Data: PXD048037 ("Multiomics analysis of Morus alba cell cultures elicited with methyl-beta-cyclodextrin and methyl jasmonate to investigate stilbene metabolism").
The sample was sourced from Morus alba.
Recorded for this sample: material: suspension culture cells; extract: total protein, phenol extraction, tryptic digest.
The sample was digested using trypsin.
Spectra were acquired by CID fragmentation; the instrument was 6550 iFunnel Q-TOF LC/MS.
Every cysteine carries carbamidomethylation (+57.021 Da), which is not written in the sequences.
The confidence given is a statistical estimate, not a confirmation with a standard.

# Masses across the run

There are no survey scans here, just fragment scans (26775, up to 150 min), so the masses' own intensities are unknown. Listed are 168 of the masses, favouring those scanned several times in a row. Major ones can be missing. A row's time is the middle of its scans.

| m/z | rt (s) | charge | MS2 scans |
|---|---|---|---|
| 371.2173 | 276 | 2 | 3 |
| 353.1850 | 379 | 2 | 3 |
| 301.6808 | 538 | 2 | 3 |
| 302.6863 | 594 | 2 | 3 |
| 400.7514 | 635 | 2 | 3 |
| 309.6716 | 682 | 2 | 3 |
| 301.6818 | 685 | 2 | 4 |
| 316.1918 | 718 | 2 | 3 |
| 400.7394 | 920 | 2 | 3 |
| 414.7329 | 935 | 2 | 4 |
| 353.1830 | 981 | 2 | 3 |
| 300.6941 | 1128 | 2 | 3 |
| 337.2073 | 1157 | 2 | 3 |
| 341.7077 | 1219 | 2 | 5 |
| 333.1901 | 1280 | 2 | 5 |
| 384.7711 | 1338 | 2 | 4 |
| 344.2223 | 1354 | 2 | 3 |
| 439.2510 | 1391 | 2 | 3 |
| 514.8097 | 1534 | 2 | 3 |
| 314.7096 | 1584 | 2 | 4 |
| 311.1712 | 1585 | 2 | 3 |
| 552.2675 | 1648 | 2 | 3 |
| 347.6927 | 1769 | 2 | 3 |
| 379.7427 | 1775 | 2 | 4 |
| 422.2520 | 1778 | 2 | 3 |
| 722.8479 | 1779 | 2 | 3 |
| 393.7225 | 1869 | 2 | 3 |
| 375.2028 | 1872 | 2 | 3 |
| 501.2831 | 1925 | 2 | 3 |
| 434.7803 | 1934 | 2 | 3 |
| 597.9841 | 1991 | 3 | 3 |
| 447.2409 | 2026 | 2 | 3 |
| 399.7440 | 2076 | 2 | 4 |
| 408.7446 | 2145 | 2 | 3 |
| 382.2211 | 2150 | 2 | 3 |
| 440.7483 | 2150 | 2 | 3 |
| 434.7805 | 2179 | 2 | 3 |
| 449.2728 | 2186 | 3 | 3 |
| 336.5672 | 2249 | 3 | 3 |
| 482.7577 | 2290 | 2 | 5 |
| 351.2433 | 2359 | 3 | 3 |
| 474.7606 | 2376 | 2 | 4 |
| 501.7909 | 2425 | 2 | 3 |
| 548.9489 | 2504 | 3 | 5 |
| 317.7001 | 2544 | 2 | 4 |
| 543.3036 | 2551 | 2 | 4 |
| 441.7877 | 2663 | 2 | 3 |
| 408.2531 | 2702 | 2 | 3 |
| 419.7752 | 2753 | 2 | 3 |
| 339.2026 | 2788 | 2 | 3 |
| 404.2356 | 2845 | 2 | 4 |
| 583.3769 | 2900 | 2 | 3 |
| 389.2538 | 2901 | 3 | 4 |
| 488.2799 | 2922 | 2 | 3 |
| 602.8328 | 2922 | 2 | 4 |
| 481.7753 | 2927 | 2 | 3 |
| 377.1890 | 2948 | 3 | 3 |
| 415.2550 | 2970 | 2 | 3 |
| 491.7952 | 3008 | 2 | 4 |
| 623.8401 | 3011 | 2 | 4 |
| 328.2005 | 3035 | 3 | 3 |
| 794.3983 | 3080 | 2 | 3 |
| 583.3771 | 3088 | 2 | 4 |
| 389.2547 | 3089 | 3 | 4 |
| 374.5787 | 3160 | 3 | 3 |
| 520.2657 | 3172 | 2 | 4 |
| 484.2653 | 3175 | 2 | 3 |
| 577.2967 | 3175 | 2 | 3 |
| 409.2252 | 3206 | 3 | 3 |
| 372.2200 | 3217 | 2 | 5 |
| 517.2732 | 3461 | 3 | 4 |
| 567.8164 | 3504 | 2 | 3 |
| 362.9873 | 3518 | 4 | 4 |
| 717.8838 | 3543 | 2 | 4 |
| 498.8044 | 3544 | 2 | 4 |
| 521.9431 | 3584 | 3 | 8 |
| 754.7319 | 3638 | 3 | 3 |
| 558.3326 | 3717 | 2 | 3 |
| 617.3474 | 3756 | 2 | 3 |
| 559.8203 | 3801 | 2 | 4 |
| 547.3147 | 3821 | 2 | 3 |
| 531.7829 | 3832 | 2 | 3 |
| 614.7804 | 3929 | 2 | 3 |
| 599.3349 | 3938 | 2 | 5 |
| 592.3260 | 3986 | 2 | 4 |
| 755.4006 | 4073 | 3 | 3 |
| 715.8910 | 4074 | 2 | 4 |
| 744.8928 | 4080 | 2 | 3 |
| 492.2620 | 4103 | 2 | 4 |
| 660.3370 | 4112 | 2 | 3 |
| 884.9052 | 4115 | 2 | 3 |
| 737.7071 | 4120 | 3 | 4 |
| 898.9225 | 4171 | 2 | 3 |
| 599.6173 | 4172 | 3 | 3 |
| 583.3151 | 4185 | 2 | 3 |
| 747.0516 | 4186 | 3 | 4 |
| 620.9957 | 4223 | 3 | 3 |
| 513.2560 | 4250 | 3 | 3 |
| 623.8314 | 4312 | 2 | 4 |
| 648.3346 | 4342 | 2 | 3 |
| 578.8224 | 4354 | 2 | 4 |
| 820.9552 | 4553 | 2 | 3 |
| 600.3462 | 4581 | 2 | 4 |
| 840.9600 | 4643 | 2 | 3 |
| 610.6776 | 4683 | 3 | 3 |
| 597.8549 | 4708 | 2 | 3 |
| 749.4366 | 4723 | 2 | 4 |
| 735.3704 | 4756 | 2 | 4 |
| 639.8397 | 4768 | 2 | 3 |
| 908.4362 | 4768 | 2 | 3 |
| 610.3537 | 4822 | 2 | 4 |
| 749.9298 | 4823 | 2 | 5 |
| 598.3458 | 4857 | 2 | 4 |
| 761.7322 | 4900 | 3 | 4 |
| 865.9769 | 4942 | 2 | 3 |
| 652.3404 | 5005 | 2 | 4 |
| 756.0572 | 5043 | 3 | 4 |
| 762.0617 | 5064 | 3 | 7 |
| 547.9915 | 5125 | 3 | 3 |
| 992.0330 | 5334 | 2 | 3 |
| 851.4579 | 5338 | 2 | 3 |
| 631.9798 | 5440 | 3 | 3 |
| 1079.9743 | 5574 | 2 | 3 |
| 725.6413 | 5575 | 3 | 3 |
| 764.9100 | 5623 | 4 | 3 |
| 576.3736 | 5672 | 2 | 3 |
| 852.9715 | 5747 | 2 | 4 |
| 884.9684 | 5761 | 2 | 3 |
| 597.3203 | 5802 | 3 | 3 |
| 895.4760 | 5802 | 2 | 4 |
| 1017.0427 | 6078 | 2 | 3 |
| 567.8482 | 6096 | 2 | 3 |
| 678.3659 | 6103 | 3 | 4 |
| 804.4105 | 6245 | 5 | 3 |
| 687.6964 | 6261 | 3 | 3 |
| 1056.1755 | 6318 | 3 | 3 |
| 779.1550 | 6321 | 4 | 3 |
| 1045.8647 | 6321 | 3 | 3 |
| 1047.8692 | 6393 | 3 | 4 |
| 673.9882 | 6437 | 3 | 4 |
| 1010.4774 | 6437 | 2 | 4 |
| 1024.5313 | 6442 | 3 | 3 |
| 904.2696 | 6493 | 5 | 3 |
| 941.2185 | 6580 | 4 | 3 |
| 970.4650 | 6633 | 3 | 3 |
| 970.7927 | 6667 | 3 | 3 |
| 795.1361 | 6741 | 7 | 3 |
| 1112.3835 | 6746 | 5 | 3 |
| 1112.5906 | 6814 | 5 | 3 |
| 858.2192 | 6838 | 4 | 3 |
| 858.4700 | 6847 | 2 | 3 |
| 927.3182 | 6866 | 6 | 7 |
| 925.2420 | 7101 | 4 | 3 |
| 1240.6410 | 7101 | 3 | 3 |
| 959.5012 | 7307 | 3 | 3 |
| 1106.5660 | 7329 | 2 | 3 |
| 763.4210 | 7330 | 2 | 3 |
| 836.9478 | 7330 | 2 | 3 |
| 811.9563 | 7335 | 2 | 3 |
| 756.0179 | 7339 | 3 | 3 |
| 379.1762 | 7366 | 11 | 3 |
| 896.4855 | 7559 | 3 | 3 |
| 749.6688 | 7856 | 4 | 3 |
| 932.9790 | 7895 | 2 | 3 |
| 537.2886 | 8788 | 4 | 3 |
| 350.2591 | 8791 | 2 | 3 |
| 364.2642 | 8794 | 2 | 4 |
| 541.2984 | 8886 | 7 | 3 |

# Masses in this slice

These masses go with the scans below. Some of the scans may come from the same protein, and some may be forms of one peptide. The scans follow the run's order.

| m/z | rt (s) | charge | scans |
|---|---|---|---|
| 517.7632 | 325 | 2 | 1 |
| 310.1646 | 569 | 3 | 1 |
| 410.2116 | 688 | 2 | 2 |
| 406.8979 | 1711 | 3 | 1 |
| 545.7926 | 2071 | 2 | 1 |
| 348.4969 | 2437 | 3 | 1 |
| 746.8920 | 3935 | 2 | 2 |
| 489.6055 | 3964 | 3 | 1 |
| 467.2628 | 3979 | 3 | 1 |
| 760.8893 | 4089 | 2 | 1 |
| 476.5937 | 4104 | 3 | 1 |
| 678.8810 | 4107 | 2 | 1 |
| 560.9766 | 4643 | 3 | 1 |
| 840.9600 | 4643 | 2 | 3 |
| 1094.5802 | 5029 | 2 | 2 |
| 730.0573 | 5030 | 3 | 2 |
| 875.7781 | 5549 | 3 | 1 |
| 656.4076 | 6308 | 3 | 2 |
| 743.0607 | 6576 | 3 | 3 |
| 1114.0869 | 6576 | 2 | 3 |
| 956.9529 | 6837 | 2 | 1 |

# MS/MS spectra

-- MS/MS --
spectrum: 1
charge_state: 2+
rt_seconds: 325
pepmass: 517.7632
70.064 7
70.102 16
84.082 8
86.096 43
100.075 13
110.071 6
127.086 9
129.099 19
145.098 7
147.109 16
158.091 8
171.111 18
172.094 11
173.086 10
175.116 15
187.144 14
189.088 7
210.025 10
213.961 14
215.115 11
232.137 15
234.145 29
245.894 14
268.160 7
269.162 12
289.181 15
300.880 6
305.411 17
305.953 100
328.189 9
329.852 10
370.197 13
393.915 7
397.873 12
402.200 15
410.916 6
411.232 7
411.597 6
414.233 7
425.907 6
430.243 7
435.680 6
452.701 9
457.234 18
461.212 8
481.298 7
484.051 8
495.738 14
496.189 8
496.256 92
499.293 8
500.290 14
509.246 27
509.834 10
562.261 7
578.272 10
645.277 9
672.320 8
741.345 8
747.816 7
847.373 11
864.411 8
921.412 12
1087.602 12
Likeliest peptide: LGDK(+43.01)QSESK
Chance of being right: 85%
Other possibilities: something unlisted, 15%
Peak identities: {"immonium L/I": 86.096, "y1-H2O": 129.099, "y1": 147.109, "b2": 171.111, "y2": 234.145, "y8-NH3++": 452.701, "b4": 457.234, "y8++": 461.212, "precursor-NH3++": 509.246, "y5": 578.272, "b6": 672.320, "y7-NH3": 847.373, "y7": 864.411, "y8": 921.412}

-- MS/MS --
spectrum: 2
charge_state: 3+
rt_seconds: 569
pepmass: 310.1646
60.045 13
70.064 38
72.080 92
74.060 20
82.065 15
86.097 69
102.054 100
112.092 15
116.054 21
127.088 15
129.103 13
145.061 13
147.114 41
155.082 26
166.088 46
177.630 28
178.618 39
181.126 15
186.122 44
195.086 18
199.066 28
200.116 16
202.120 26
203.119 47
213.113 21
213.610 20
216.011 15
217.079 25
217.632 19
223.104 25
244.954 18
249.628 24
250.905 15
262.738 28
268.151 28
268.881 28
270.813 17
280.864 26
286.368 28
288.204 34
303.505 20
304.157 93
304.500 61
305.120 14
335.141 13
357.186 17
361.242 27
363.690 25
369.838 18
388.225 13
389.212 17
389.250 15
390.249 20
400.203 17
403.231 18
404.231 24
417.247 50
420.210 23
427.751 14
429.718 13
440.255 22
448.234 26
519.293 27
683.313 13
Likeliest peptide: THDVDTIK
Chance of being right: 40%
Other possibilities: something unlisted, 60%
Peak identities: {"immonium V": 72.080, "y1++": 74.060, "immonium L/I": 86.097, "y1-H2O": 129.103, "y1": 147.114, "y3++": 181.126, "precursor-H2O+++": 304.157, "b6++": 335.141, "y3": 361.242}

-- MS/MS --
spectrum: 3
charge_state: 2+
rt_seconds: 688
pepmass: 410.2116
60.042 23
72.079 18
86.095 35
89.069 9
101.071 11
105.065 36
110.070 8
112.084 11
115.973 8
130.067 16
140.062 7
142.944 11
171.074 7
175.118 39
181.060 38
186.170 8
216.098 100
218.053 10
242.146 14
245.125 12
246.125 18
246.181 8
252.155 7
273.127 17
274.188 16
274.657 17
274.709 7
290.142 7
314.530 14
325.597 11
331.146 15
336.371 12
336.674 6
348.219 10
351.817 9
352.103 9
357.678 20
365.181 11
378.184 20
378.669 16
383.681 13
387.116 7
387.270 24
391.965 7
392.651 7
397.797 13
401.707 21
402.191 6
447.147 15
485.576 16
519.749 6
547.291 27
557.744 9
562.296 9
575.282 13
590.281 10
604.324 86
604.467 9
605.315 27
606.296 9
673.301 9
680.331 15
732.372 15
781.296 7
Likeliest peptide: SQGCIVR
Chance of being right: 99%
Peak identities: {"immonium V": 72.079, "immonium L/I": 86.095, "immonium Q": 101.071, "y1": 175.118, "b2": 216.098, "a3": 245.125, "y2": 274.188, "y3": 387.270, "y4": 547.291, "y5": 604.324, "y6": 732.372}

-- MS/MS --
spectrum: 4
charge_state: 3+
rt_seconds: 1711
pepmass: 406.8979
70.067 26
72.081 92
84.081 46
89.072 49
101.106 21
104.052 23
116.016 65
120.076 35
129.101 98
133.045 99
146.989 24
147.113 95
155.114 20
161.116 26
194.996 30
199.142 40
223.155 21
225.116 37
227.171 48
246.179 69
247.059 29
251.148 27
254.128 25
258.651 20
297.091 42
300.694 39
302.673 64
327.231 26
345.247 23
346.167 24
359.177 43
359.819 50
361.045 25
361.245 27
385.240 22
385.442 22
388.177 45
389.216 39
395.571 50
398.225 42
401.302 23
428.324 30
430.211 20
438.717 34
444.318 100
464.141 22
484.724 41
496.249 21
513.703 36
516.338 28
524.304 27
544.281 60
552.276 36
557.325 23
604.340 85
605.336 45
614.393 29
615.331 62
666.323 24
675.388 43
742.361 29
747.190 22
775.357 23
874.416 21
Likeliest peptide: KVVGCACVVVK
Chance of being right: 99%
Peak identities: {"immonium V": 72.081, "immonium K-NH3": 84.081, "a1": 101.106, "y1-H2O": 129.101, "y1": 147.113, "b3-H2O++": 155.114, "y2": 246.179, "y5++": 302.673, "b3": 327.231, "y3": 345.247, "b7++": 388.177, "internal ACVV": 430.211, "y4": 444.318, "y9++": 496.249, "b5": 544.281, "y5": 604.340, "b6": 615.331, "y6": 675.388, "b7": 775.357, "b8": 874.416}

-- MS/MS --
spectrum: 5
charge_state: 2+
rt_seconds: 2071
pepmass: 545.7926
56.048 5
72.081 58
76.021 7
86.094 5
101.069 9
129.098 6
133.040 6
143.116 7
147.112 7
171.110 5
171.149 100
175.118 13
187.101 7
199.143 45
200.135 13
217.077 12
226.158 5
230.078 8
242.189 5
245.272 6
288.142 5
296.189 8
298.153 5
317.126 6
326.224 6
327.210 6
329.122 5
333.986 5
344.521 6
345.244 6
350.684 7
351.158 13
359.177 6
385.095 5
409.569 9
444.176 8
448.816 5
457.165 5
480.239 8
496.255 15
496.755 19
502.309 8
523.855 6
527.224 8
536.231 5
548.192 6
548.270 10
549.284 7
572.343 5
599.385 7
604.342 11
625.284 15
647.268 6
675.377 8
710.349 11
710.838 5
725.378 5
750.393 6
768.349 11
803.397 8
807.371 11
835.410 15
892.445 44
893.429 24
Against scan 4, this peptide measures about 128.10 Da lighter. Recurring here: that scan's y1, y3, y5, y6 and y9++. Moved by the same mass: that scan's b7 to 647.268 (b6 here).
Likeliest peptide: VVGCACVVVK
Chance of being right: 99%
Peak identities: {"immonium V": 72.081, "immonium C(cam)": 133.040, "y1": 147.112, "a2": 171.149, "b2": 199.143, "internal VGC": 317.126, "y3": 345.244, "y9++": 496.255, "y9++ isotope": 496.755, "y5": 604.342, "b6": 647.268, "y6": 675.377, "y7": 835.410, "y8": 892.445}

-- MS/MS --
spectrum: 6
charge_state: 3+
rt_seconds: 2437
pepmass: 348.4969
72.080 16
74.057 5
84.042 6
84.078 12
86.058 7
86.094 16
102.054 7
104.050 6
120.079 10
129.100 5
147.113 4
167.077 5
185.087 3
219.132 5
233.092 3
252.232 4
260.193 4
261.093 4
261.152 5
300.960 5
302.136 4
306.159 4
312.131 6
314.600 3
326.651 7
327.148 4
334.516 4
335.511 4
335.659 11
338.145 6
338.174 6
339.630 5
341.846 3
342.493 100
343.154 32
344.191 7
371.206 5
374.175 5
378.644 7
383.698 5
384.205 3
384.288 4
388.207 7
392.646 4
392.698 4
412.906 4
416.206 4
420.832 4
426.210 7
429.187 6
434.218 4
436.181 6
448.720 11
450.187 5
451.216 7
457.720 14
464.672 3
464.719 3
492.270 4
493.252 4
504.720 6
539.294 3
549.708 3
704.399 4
Likeliest peptide: EMIESGVIK, carrying a calcium ion in place of two protons (+37.947 Da) at an undetermined site
Chance of being right: 80%
Other possibilities: something unlisted, 20%
Peak identities: {"immonium V": 72.080, "immonium L/I": 86.094, "a1": 102.054, "immonium M": 104.050, "y1": 147.113, "a2": 233.092, "b2": 261.093, "y6-H2O++": 326.651, "y6-NH3++": 327.148, "y6++": 335.659, "precursor-H2O+++": 342.493, "b3": 374.175, "y8-H2O++": 448.720, "y8++": 457.720}

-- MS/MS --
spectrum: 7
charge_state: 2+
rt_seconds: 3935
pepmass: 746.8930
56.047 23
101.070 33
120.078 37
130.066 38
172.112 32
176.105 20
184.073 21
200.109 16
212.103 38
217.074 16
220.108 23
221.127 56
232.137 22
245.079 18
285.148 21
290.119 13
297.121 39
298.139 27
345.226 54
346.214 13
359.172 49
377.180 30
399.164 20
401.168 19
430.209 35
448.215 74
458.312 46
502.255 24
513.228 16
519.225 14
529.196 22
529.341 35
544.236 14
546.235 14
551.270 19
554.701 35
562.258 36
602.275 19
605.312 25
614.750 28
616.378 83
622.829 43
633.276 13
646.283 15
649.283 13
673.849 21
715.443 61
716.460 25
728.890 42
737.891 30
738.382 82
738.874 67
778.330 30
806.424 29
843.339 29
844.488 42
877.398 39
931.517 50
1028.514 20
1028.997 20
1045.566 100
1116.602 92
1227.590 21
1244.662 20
Likeliest peptide: FTQANSEVSALLGR
Chance of being right: 99%
Peak identities: {"immonium Q": 101.070, "immonium F": 120.078, "a2": 221.127, "y2": 232.137, "y3": 345.226, "b3-H2O": 359.172, "b3": 377.180, "b4-H2O": 430.209, "b4": 448.215, "y4": 458.312, "y5": 529.341, "b5": 562.258, "y6": 616.378, "y12++": 622.829, "b6": 649.283, "y7": 715.443, "precursor-H2O++": 737.891, "precursor-NH3++": 738.382, "b7": 778.330, "y8": 844.488, "b8": 877.398, "y9": 931.517, "y10-NH3": 1028.514, "y10": 1045.566, "y11": 1116.602, "y12": 1244.662}

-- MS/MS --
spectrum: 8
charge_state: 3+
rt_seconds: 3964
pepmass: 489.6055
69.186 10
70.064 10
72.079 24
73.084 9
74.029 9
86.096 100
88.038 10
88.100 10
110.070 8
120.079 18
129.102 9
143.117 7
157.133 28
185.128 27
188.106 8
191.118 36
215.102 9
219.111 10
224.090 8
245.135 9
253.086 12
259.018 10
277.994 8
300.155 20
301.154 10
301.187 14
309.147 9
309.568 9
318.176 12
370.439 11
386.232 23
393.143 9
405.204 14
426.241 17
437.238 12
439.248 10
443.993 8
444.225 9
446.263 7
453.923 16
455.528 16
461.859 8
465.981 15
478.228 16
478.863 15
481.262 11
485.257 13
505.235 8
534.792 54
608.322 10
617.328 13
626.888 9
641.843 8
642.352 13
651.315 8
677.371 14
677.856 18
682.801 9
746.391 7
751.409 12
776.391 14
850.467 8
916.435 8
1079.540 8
Likeliest peptide: IADVFAVDIHPAAK
Chance of being right: 90%
Peak identities: {"immonium P": 70.064, "immonium V": 72.079, "immonium L/I": 86.096, "immonium D": 88.038, "immonium H": 110.070, "immonium F": 120.079, "y1-H2O": 129.102, "a2": 157.133, "b2": 185.128, "b3": 300.155, "y10++": 534.792, "b6": 617.328, "y12++": 641.843, "y13++": 677.371, "y7": 751.409, "y8": 850.467}

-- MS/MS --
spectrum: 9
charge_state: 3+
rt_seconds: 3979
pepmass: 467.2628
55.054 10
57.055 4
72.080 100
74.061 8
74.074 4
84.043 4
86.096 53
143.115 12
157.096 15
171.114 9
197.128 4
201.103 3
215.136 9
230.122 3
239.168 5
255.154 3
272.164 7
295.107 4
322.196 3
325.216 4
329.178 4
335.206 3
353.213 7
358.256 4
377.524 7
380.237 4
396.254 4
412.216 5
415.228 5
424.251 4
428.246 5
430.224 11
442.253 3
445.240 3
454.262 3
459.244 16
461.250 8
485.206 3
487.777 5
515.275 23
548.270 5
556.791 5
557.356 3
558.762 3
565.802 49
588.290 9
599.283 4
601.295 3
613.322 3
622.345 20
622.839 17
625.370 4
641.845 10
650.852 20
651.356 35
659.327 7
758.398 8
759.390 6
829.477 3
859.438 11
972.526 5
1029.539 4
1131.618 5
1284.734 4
Likeliest peptide: VGLTGLTVAEHFR
Chance of being right: 99%
Peak identities: {"immonium V": 72.080, "immonium T": 74.061, "immonium E-H2O": 84.043, "immonium L/I": 86.096, "b2": 157.096, "internal GL": 171.114, "internal LT-H2O": 197.128, "internal LT": 215.136, "internal GLTG": 329.178, "b4-H2O": 353.213, "y11+++": 415.228, "b5": 428.246, "y7++": 430.224, "y3": 459.244, "precursor-H2O+++": 461.250, "y9++": 515.275, "y10-H2O++": 556.791, "y10++": 565.802, "y4": 588.290, "b12++": 613.322, "y11++": 622.345, "y12-H2O++": 641.845, "y12++": 650.852, "y5": 659.327, "y6": 758.398, "y7": 859.438, "y8": 972.526, "y9": 1029.539}

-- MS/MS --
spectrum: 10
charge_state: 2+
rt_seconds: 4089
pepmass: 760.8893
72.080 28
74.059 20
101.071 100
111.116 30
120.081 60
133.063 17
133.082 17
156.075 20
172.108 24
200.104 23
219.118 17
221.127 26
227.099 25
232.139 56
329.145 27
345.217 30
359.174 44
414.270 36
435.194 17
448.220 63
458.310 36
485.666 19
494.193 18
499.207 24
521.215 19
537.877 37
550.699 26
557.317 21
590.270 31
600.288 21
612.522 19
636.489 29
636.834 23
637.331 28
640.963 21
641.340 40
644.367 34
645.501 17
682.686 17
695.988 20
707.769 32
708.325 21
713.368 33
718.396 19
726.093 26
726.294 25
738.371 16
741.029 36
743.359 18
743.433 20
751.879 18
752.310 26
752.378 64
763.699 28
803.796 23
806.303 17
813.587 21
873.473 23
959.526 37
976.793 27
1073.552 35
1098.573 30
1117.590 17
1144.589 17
Relative to scan 7, this peptide measures about 27.99 Da heavier. Shared peaks include that scan's b4, y2, y3 and y4. Moved by the same mass: scan 7's y6 to 644.367, y7 to 743.433, y9 to 959.526, y10 to 1073.552, y11 to 1144.589.
Likeliest peptide: FTQANSEVS(+27.99)ALLGR
Chance of being right: 85%
Other possibilities: something unlisted, 15%
Peak identities: {"immonium V": 72.080, "immonium T": 74.059, "immonium Q": 101.071, "immonium F": 120.081, "a2": 221.127, "y2": 232.139, "y3": 345.217, "b3-H2O": 359.174, "b4": 448.220, "y4": 458.310, "y12++": 636.834, "y12++ isotope": 637.331, "y6": 644.367, "y7": 743.433, "precursor-H2O++": 751.879, "precursor-NH3++": 752.378, "y9": 959.526, "y10": 1073.552, "y11": 1144.589}

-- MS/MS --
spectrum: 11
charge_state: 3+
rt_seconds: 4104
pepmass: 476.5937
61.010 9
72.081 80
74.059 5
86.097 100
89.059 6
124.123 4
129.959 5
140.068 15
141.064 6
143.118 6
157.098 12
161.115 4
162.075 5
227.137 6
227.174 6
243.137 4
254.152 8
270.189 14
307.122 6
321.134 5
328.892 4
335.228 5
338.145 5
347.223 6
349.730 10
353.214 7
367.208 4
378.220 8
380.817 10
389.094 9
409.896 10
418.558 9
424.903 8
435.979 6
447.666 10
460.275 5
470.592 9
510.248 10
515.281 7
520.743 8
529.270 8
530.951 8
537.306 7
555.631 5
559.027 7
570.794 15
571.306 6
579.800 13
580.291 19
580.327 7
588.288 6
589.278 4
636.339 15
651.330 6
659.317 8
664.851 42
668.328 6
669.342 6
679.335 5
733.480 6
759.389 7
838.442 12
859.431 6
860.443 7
Compared with scan 9, the neutral mass is about 27.99 Da heavier. Shared peaks include scan 9's b2, y4, y5, y7 and y9++. Moved by the same mass, divided by the ion's charge: scan 9's y10++ to 579.800, y11++ to 636.339, y12++ to 664.851.
Likeliest peptide: VGLT(+27.99)GLTVAEHFR
Chance of being right: 60%
Other possibilities: VGLTGLT(+27.99)VAEHFR, 25%; something unlisted, 15%
The doubt is over which residue is modified.
Peak identities for the leading candidate: {"immonium V": 72.081, "immonium T": 74.059, "immonium L/I": 86.097, "b2": 157.098, "internal AEH": 338.145, "precursor-H2O+++": 470.592, "y9++": 515.281, "y10-H2O++": 570.794, "y10++": 579.800, "y4": 588.288, "y11++": 636.339, "y5": 659.317, "y12++": 664.851, "y7": 859.431}

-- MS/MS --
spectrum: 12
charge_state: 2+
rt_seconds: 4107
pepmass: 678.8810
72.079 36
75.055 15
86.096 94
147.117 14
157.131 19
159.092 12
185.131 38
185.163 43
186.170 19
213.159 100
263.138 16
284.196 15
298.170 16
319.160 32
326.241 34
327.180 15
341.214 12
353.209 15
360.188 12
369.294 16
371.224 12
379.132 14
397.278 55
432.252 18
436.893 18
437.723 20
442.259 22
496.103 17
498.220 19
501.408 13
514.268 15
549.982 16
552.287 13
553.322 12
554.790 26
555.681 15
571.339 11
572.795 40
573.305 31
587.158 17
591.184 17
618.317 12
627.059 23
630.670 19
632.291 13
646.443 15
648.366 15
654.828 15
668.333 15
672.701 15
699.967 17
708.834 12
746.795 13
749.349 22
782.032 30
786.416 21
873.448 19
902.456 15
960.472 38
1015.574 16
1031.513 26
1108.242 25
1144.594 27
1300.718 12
Likeliest peptide: IVLASSPAWIN(+0.98)GK
Chance of being right: 95%
Peak identities: {"immonium V": 72.079, "immonium L/I": 86.096, "immonium W": 159.092, "a2": 185.163, "b2": 213.159, "internal VLA": 284.196, "y3": 319.160, "b3": 326.241, "internal VLAS": 371.224, "b4": 397.278, "y4": 432.252, "b6": 571.339, "y11++": 572.795, "y5": 618.317, "y7": 786.416, "y8": 873.448, "y9": 960.472, "y10": 1031.513, "y11": 1144.594}

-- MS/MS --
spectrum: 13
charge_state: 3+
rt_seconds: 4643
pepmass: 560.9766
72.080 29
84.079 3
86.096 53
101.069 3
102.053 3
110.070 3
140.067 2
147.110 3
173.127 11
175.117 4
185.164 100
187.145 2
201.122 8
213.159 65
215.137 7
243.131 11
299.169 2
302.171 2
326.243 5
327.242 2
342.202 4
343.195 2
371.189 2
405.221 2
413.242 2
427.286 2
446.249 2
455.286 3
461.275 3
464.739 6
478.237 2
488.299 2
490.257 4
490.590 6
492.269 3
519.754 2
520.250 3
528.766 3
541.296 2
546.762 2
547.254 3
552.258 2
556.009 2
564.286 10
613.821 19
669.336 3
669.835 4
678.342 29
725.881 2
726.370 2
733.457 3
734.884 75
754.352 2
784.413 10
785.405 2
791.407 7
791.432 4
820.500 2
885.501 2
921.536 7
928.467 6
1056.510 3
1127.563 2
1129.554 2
Likeliest peptide: LVLEVAQHLGESMVR
Chance of being right: 99%
Peak identities: {"immonium V": 72.080, "immonium L/I": 86.096, "immonium H": 110.070, "y1": 175.117, "a2": 185.164, "b2": 213.159, "internal VAQ": 299.169, "b3": 326.243, "internal VLE": 342.202, "internal LEVA": 413.242, "b4": 455.286, "y8++": 464.739, "y13+++": 490.257, "y13+++ isotope": 490.590, "y9-H2O++": 519.754, "y9-NH3++": 520.250, "y9++": 528.766, "y10++": 564.286, "y11++": 613.821, "y12-H2O++": 669.336, "y12-NH3++": 669.835, "y12++": 678.342, "y13-H2O++": 725.881, "y13-NH3++": 726.370, "y13++": 734.884, "y14++": 784.413, "y7": 791.407, "y8": 928.467, "y9": 1056.510, "y10": 1127.563}

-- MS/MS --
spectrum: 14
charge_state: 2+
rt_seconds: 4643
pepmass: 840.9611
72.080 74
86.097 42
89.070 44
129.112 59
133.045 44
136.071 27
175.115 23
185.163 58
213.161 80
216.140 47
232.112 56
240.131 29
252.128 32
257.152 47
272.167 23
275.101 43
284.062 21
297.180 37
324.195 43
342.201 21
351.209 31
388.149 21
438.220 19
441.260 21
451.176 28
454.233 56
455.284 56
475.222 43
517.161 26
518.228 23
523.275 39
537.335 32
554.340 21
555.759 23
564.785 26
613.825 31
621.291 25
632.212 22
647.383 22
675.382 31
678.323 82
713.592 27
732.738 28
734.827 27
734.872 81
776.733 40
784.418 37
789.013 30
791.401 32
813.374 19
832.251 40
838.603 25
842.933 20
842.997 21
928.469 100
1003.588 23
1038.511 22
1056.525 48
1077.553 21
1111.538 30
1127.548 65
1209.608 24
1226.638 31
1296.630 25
Same neutral mass as scan 13, in a different charge state and at about the same time. Recurring here: scan 13's b4, y7, y8, y9, y10, y11++, y13++ and y14++.
Likeliest peptide: LVLEVAQHLGESMVR
Chance of being right: 99%
Peak identities: {"immonium V": 72.080, "immonium L/I": 86.097, "immonium R": 129.112, "a2": 185.163, "b2": 213.161, "internal VLE": 342.201, "b4": 455.284, "y11++": 613.825, "y5": 621.291, "y6": 678.323, "y13++": 734.872, "y14++": 784.418, "y7": 791.401, "y8": 928.469, "b9": 1003.588, "y9-H2O": 1038.511, "y9": 1056.525, "y10": 1127.548, "y11-NH3": 1209.608, "y11": 1226.638}

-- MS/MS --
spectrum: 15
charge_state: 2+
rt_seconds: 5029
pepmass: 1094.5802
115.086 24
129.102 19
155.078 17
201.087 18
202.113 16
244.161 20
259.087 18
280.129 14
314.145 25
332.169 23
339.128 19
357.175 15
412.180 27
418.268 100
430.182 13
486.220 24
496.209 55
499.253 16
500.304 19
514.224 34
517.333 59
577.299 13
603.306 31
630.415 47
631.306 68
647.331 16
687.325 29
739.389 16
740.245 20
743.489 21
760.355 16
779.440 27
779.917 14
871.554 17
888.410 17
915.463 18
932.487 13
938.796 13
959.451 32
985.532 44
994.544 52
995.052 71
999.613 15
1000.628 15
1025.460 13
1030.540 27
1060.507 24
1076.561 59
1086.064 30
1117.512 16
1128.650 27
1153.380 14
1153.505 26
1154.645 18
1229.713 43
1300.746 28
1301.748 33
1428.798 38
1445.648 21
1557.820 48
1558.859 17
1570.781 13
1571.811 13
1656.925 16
Likeliest peptide: EAPSFVEQATEQQILVTGIK
Chance of being right: 99%
Peak identities: {"y1-H2O": 129.102, "b2": 201.087, "b3-H2O": 280.129, "internal VEQ": 357.175, "y4": 418.268, "internal EQQI": 499.253, "y5-NH3": 500.304, "b5-H2O": 514.224, "y5": 517.333, "y6": 630.415, "b6": 631.306, "y7": 743.489, "b7": 760.355, "y14++": 779.440, "y8": 871.554, "b8": 888.410, "b9": 959.451, "y18-H2O++": 985.532, "y18++": 994.544, "y18++ isotope": 995.052, "y9": 999.613, "b10": 1060.507, "precursor-NH3++": 1086.064, "y10": 1128.650, "y11": 1229.713, "y12": 1300.746, "y12 isotope": 1301.748, "y13": 1428.798, "b13": 1445.648, "y14": 1557.820, "y15": 1656.925}

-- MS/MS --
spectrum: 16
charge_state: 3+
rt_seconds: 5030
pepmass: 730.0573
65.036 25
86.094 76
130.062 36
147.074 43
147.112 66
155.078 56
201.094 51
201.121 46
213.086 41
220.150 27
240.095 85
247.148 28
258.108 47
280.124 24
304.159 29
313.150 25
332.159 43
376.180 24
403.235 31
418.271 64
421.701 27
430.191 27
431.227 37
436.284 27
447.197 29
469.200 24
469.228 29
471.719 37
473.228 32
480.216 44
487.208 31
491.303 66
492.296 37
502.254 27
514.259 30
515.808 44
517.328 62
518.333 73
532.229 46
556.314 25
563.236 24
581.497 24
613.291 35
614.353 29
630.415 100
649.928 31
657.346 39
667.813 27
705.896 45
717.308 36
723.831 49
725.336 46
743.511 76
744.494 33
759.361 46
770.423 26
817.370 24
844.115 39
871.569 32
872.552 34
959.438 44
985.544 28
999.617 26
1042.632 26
Same neutral mass as scan 15, at another charge and at about the same time. Shared peaks include scan 15's b9, y4, y5, y6, y8 and y9.
Likeliest peptide: EAPSFVEQATEQQILVTGIK
Chance of being right: 90%
Peak identities: {"immonium L/I": 86.094, "y1": 147.112, "y4-NH3++": 201.121, "b3-H2O": 280.124, "internal PSF": 332.159, "y4": 418.271, "internal EQAT": 430.191, "internal PSFV": 431.227, "y8++": 436.284, "y9-H2O++": 491.303, "y5": 517.328, "y10-NH3++": 556.314, "b6-H2O": 613.291, "y6": 630.415, "y13-H2O++": 705.896, "y7": 743.511, "y14-H2O++": 770.423, "y8": 871.569, "b9": 959.438, "y18-H2O++": 985.544, "y9": 999.617}

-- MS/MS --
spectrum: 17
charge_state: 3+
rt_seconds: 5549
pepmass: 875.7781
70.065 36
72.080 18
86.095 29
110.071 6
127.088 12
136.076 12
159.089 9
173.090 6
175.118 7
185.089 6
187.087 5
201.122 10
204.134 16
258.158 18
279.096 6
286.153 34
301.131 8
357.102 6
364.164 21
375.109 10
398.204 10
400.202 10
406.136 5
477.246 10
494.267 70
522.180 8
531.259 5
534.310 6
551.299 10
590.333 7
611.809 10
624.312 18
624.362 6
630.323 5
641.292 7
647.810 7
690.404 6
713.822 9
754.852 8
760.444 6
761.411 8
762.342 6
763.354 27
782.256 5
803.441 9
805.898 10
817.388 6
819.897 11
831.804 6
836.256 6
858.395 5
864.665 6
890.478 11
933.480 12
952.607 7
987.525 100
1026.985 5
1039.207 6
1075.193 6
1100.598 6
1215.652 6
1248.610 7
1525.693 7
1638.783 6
Likeliest peptide: VWNPVHSLANEYDIPSNVLLCGK
Chance of being right: 99%
Peak identities: {"immonium P": 70.065, "immonium V": 72.080, "immonium L/I": 86.095, "immonium H": 110.071, "immonium Y": 136.076, "internal SL": 201.122, "y2": 204.134, "a2": 258.158, "internal YD": 279.096, "b2": 286.153, "internal WN": 301.131, "y3": 364.164, "internal PSNV": 398.204, "b3": 400.202, "y4": 477.246, "y9++": 494.267, "internal NEYD": 522.180, "y5": 590.333, "b11++": 624.312, "b13++": 763.354, "y7": 803.441, "b14++": 819.897, "y8": 890.478, "b8": 933.480, "y9": 987.525, "y10": 1100.598, "b13": 1525.693, "b14": 1638.783}

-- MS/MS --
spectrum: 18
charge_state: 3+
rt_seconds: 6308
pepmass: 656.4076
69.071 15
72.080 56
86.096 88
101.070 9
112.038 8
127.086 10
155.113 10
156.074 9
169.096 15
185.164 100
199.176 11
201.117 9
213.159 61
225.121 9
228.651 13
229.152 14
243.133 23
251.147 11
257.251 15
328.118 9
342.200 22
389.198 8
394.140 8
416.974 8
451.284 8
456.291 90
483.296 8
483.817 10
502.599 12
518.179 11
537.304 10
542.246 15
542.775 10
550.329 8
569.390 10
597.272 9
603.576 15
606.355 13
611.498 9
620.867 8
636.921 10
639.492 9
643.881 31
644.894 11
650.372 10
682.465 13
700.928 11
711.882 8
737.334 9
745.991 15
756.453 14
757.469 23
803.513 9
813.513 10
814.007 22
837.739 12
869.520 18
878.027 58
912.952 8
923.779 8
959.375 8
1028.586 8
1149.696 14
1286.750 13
Likeliest peptide: LVELLLHPSPSVLIPALR
Chance of being right: 90%
Peak identities: {"immonium V": 72.080, "immonium L/I": 86.096, "internal PA": 169.096, "a2": 185.164, "b2": 213.159, "internal EL-H2O": 225.121, "y4++": 228.651, "internal EL": 243.133, "internal LH": 251.147, "b3": 342.200, "y4": 456.291, "b10++": 550.329, "y12++": 643.881, "y6": 682.465, "b14++": 756.453, "y15++": 813.513, "y16-NH3++": 869.520, "y16++": 878.027, "y11": 1149.696, "y12": 1286.750}

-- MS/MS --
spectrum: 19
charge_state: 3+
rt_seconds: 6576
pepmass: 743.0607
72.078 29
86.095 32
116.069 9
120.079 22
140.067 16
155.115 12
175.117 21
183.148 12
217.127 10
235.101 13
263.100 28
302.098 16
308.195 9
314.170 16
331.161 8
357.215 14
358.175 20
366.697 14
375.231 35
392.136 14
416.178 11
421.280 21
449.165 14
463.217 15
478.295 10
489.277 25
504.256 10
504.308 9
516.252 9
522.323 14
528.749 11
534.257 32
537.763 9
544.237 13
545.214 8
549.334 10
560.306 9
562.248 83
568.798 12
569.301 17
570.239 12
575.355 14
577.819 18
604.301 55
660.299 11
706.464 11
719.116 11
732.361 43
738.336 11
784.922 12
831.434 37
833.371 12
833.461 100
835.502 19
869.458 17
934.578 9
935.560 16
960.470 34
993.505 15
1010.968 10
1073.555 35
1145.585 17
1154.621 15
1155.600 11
Likeliest peptide: FDEGLPPILTALEVQDNSIR
Chance of being right: 99%
Peak identities: {"immonium V": 72.078, "immonium L/I": 86.095, "immonium F": 120.079, "y1": 175.117, "b2": 263.100, "internal DEG": 302.098, "internal LPP": 308.195, "internal ALE": 314.170, "y6-NH3++": 358.175, "y3": 375.231, "internal LPPI": 421.280, "b4": 449.165, "y4": 489.277, "internal PPILT": 522.323, "a5": 534.257, "b5-H2O": 544.237, "b5": 562.248, "y5": 604.301, "y6": 732.361, "b7-H2O": 738.336, "y14++": 784.922, "y7": 831.434, "y15++": 833.461, "y8": 960.470, "y9": 1073.555, "b11": 1154.621}

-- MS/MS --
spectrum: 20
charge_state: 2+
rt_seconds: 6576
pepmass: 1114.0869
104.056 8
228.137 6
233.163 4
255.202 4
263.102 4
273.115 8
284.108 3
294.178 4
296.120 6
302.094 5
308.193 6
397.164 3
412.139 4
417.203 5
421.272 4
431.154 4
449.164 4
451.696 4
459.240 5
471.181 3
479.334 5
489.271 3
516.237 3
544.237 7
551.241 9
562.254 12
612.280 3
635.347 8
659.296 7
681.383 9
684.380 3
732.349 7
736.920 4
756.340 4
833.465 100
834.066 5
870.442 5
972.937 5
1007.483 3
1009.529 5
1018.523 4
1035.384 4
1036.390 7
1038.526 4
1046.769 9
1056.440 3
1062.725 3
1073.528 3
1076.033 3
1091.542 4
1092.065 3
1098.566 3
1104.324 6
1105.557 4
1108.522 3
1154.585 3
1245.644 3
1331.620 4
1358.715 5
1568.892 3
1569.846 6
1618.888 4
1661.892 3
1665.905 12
The same neutral mass as scan 19, in a different charge state and at about the same time. Shared peaks include scan 19's b2, b4, b5, y4, y6 and y15++.
Likeliest peptide: FDEGLPPILTALEVQDNSIR
Chance of being right: 90%
Peak identities: {"b2": 263.102, "internal DEG": 302.094, "internal LPP": 308.193, "b4-H2O": 431.154, "b4": 449.164, "y4": 489.271, "b5-H2O": 544.237, "b5": 562.254, "b6": 659.296, "y6": 732.349, "y15++": 833.465, "precursor-NH3++": 1105.557, "y11": 1245.644, "y12": 1358.715, "y14": 1568.892, "y15": 1665.905}

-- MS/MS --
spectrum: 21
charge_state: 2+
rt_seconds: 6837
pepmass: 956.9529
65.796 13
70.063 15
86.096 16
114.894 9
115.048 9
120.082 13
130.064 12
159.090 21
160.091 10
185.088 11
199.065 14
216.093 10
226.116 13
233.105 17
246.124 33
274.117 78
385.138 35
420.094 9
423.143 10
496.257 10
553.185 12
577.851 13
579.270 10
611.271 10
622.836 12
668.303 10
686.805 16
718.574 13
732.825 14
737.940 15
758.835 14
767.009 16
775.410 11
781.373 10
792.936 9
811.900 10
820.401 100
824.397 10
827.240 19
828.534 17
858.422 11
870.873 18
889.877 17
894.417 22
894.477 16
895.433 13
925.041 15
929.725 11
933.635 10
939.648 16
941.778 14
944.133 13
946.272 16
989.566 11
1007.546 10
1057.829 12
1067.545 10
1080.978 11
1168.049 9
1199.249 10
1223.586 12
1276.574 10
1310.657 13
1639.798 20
Likeliest peptide: SWPDGDFTLLIGDWYK
Chance of being right: 90%
Peak identities: {"immonium P": 70.063, "immonium L/I": 86.096, "immonium F": 120.082, "immonium W": 159.090, "a2": 246.124, "b2": 274.117, "y3": 496.257, "y4": 611.271, "y5": 668.303, "y6": 781.373, "y14-NH3++": 811.900, "y14++": 820.401, "y7": 894.477, "y8": 1007.546, "y14": 1639.798}

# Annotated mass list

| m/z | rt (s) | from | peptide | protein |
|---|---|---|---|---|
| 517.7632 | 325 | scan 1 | LGDK(+43.01)QSESK | ATP synthase subunit beta (W9R2H6) |
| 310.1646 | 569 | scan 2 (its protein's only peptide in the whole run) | THDVDTIK (only a guess) | Uncharacterized protein (W9SB48), if the peptide is right (rests on one peptide) |
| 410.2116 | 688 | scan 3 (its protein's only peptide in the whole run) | SQGCIVR | Hexosyltransferase (W9RGD4) (rests on one peptide) |
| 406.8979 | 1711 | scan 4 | KVVGCACVVVK | 40S ribosomal protein S12 (W9R0I8) |
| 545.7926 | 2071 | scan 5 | VVGCACVVVK | 40S ribosomal protein S12 (W9R0I8) |
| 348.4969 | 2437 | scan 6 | EMIESGVIK with a calcium ion in place of two protons (+37.947 Da) (unlocalised) (uncertain) | ATP synthase subunit beta (W9R2H6), if the peptide is right |
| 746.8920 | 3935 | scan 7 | FTQANSEVSALLGR | ATP synthase subunit beta (W9R2H6) |
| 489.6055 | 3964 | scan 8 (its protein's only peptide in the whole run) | IADVFAVDIHPAAK | serine O-acetyltransferase (W9QJV8) (rests on one peptide) |
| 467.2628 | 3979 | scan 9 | VGLTGLTVAEHFR | ATP synthase subunit beta (W9R2H6) |
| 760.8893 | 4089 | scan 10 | FTQANSEVS(+27.99)ALLGR | ATP synthase subunit beta (W9R2H6) |
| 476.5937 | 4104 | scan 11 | VGLT(+27.99)GLTVAEHFR (site uncertain) | ATP synthase subunit beta (W9R2H6) |
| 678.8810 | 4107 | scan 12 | IVLASSPAWIN(+0.98)GK | L-ascorbate oxidase-like protein (W9SSL4) |
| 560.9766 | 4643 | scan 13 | LVLEVAQHLGESMVR | ATP synthase subunit beta (W9R2H6) |
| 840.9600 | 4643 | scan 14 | LVLEVAQHLGESMVR | ATP synthase subunit beta (W9R2H6) |
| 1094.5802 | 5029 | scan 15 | EAPSFVEQATEQQILVTGIK | ATP synthase subunit beta (W9R2H6) |
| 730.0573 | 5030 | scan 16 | EAPSFVEQATEQQILVTGIK | ATP synthase subunit beta (W9R2H6) |
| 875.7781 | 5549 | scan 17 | VWNPVHSLANEYDIPSNVLLCGK | L-ascorbate oxidase-like protein (W9SSL4) |
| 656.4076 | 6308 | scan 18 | LVELLLHPSPSVLIPALR | Importin subunit alpha (W9R5N1) |
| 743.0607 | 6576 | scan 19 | FDEGLPPILTALEVQDNSIR | ATP synthase subunit beta (W9R2H6) |
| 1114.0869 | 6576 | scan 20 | FDEGLPPILTALEVQDNSIR | ATP synthase subunit beta (W9R2H6) |
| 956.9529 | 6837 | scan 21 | SWPDGDFTLLIGDWYK | L-ascorbate oxidase-like protein (W9SSL4) |

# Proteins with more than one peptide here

- Scans 1, 7, 9, 10, 11, 13, 14, 15, 16, 19 and 20: 6 peptides of ATP synthase subunit beta (L484_025862, W9R2H6, Morus notabilis). These scans cover residues 99-133, 193-212, 282-290, 308-320 and 337-350 of its 555 residues. Scan 6 may belong here too.
- Scans 4 and 5: 2 peptides of 40S ribosomal protein S12 (L484_013506, W9R0I8, Morus notabilis). These scans cover residues 112-122 of its 141 residues.
- Scans 12, 17 and 21: 3 peptides of L-ascorbate oxidase-like protein (L484_013221, W9SSL4, Morus notabilis). These scans cover residues 159-174, 353-365 and 513-535 of its 541 residues.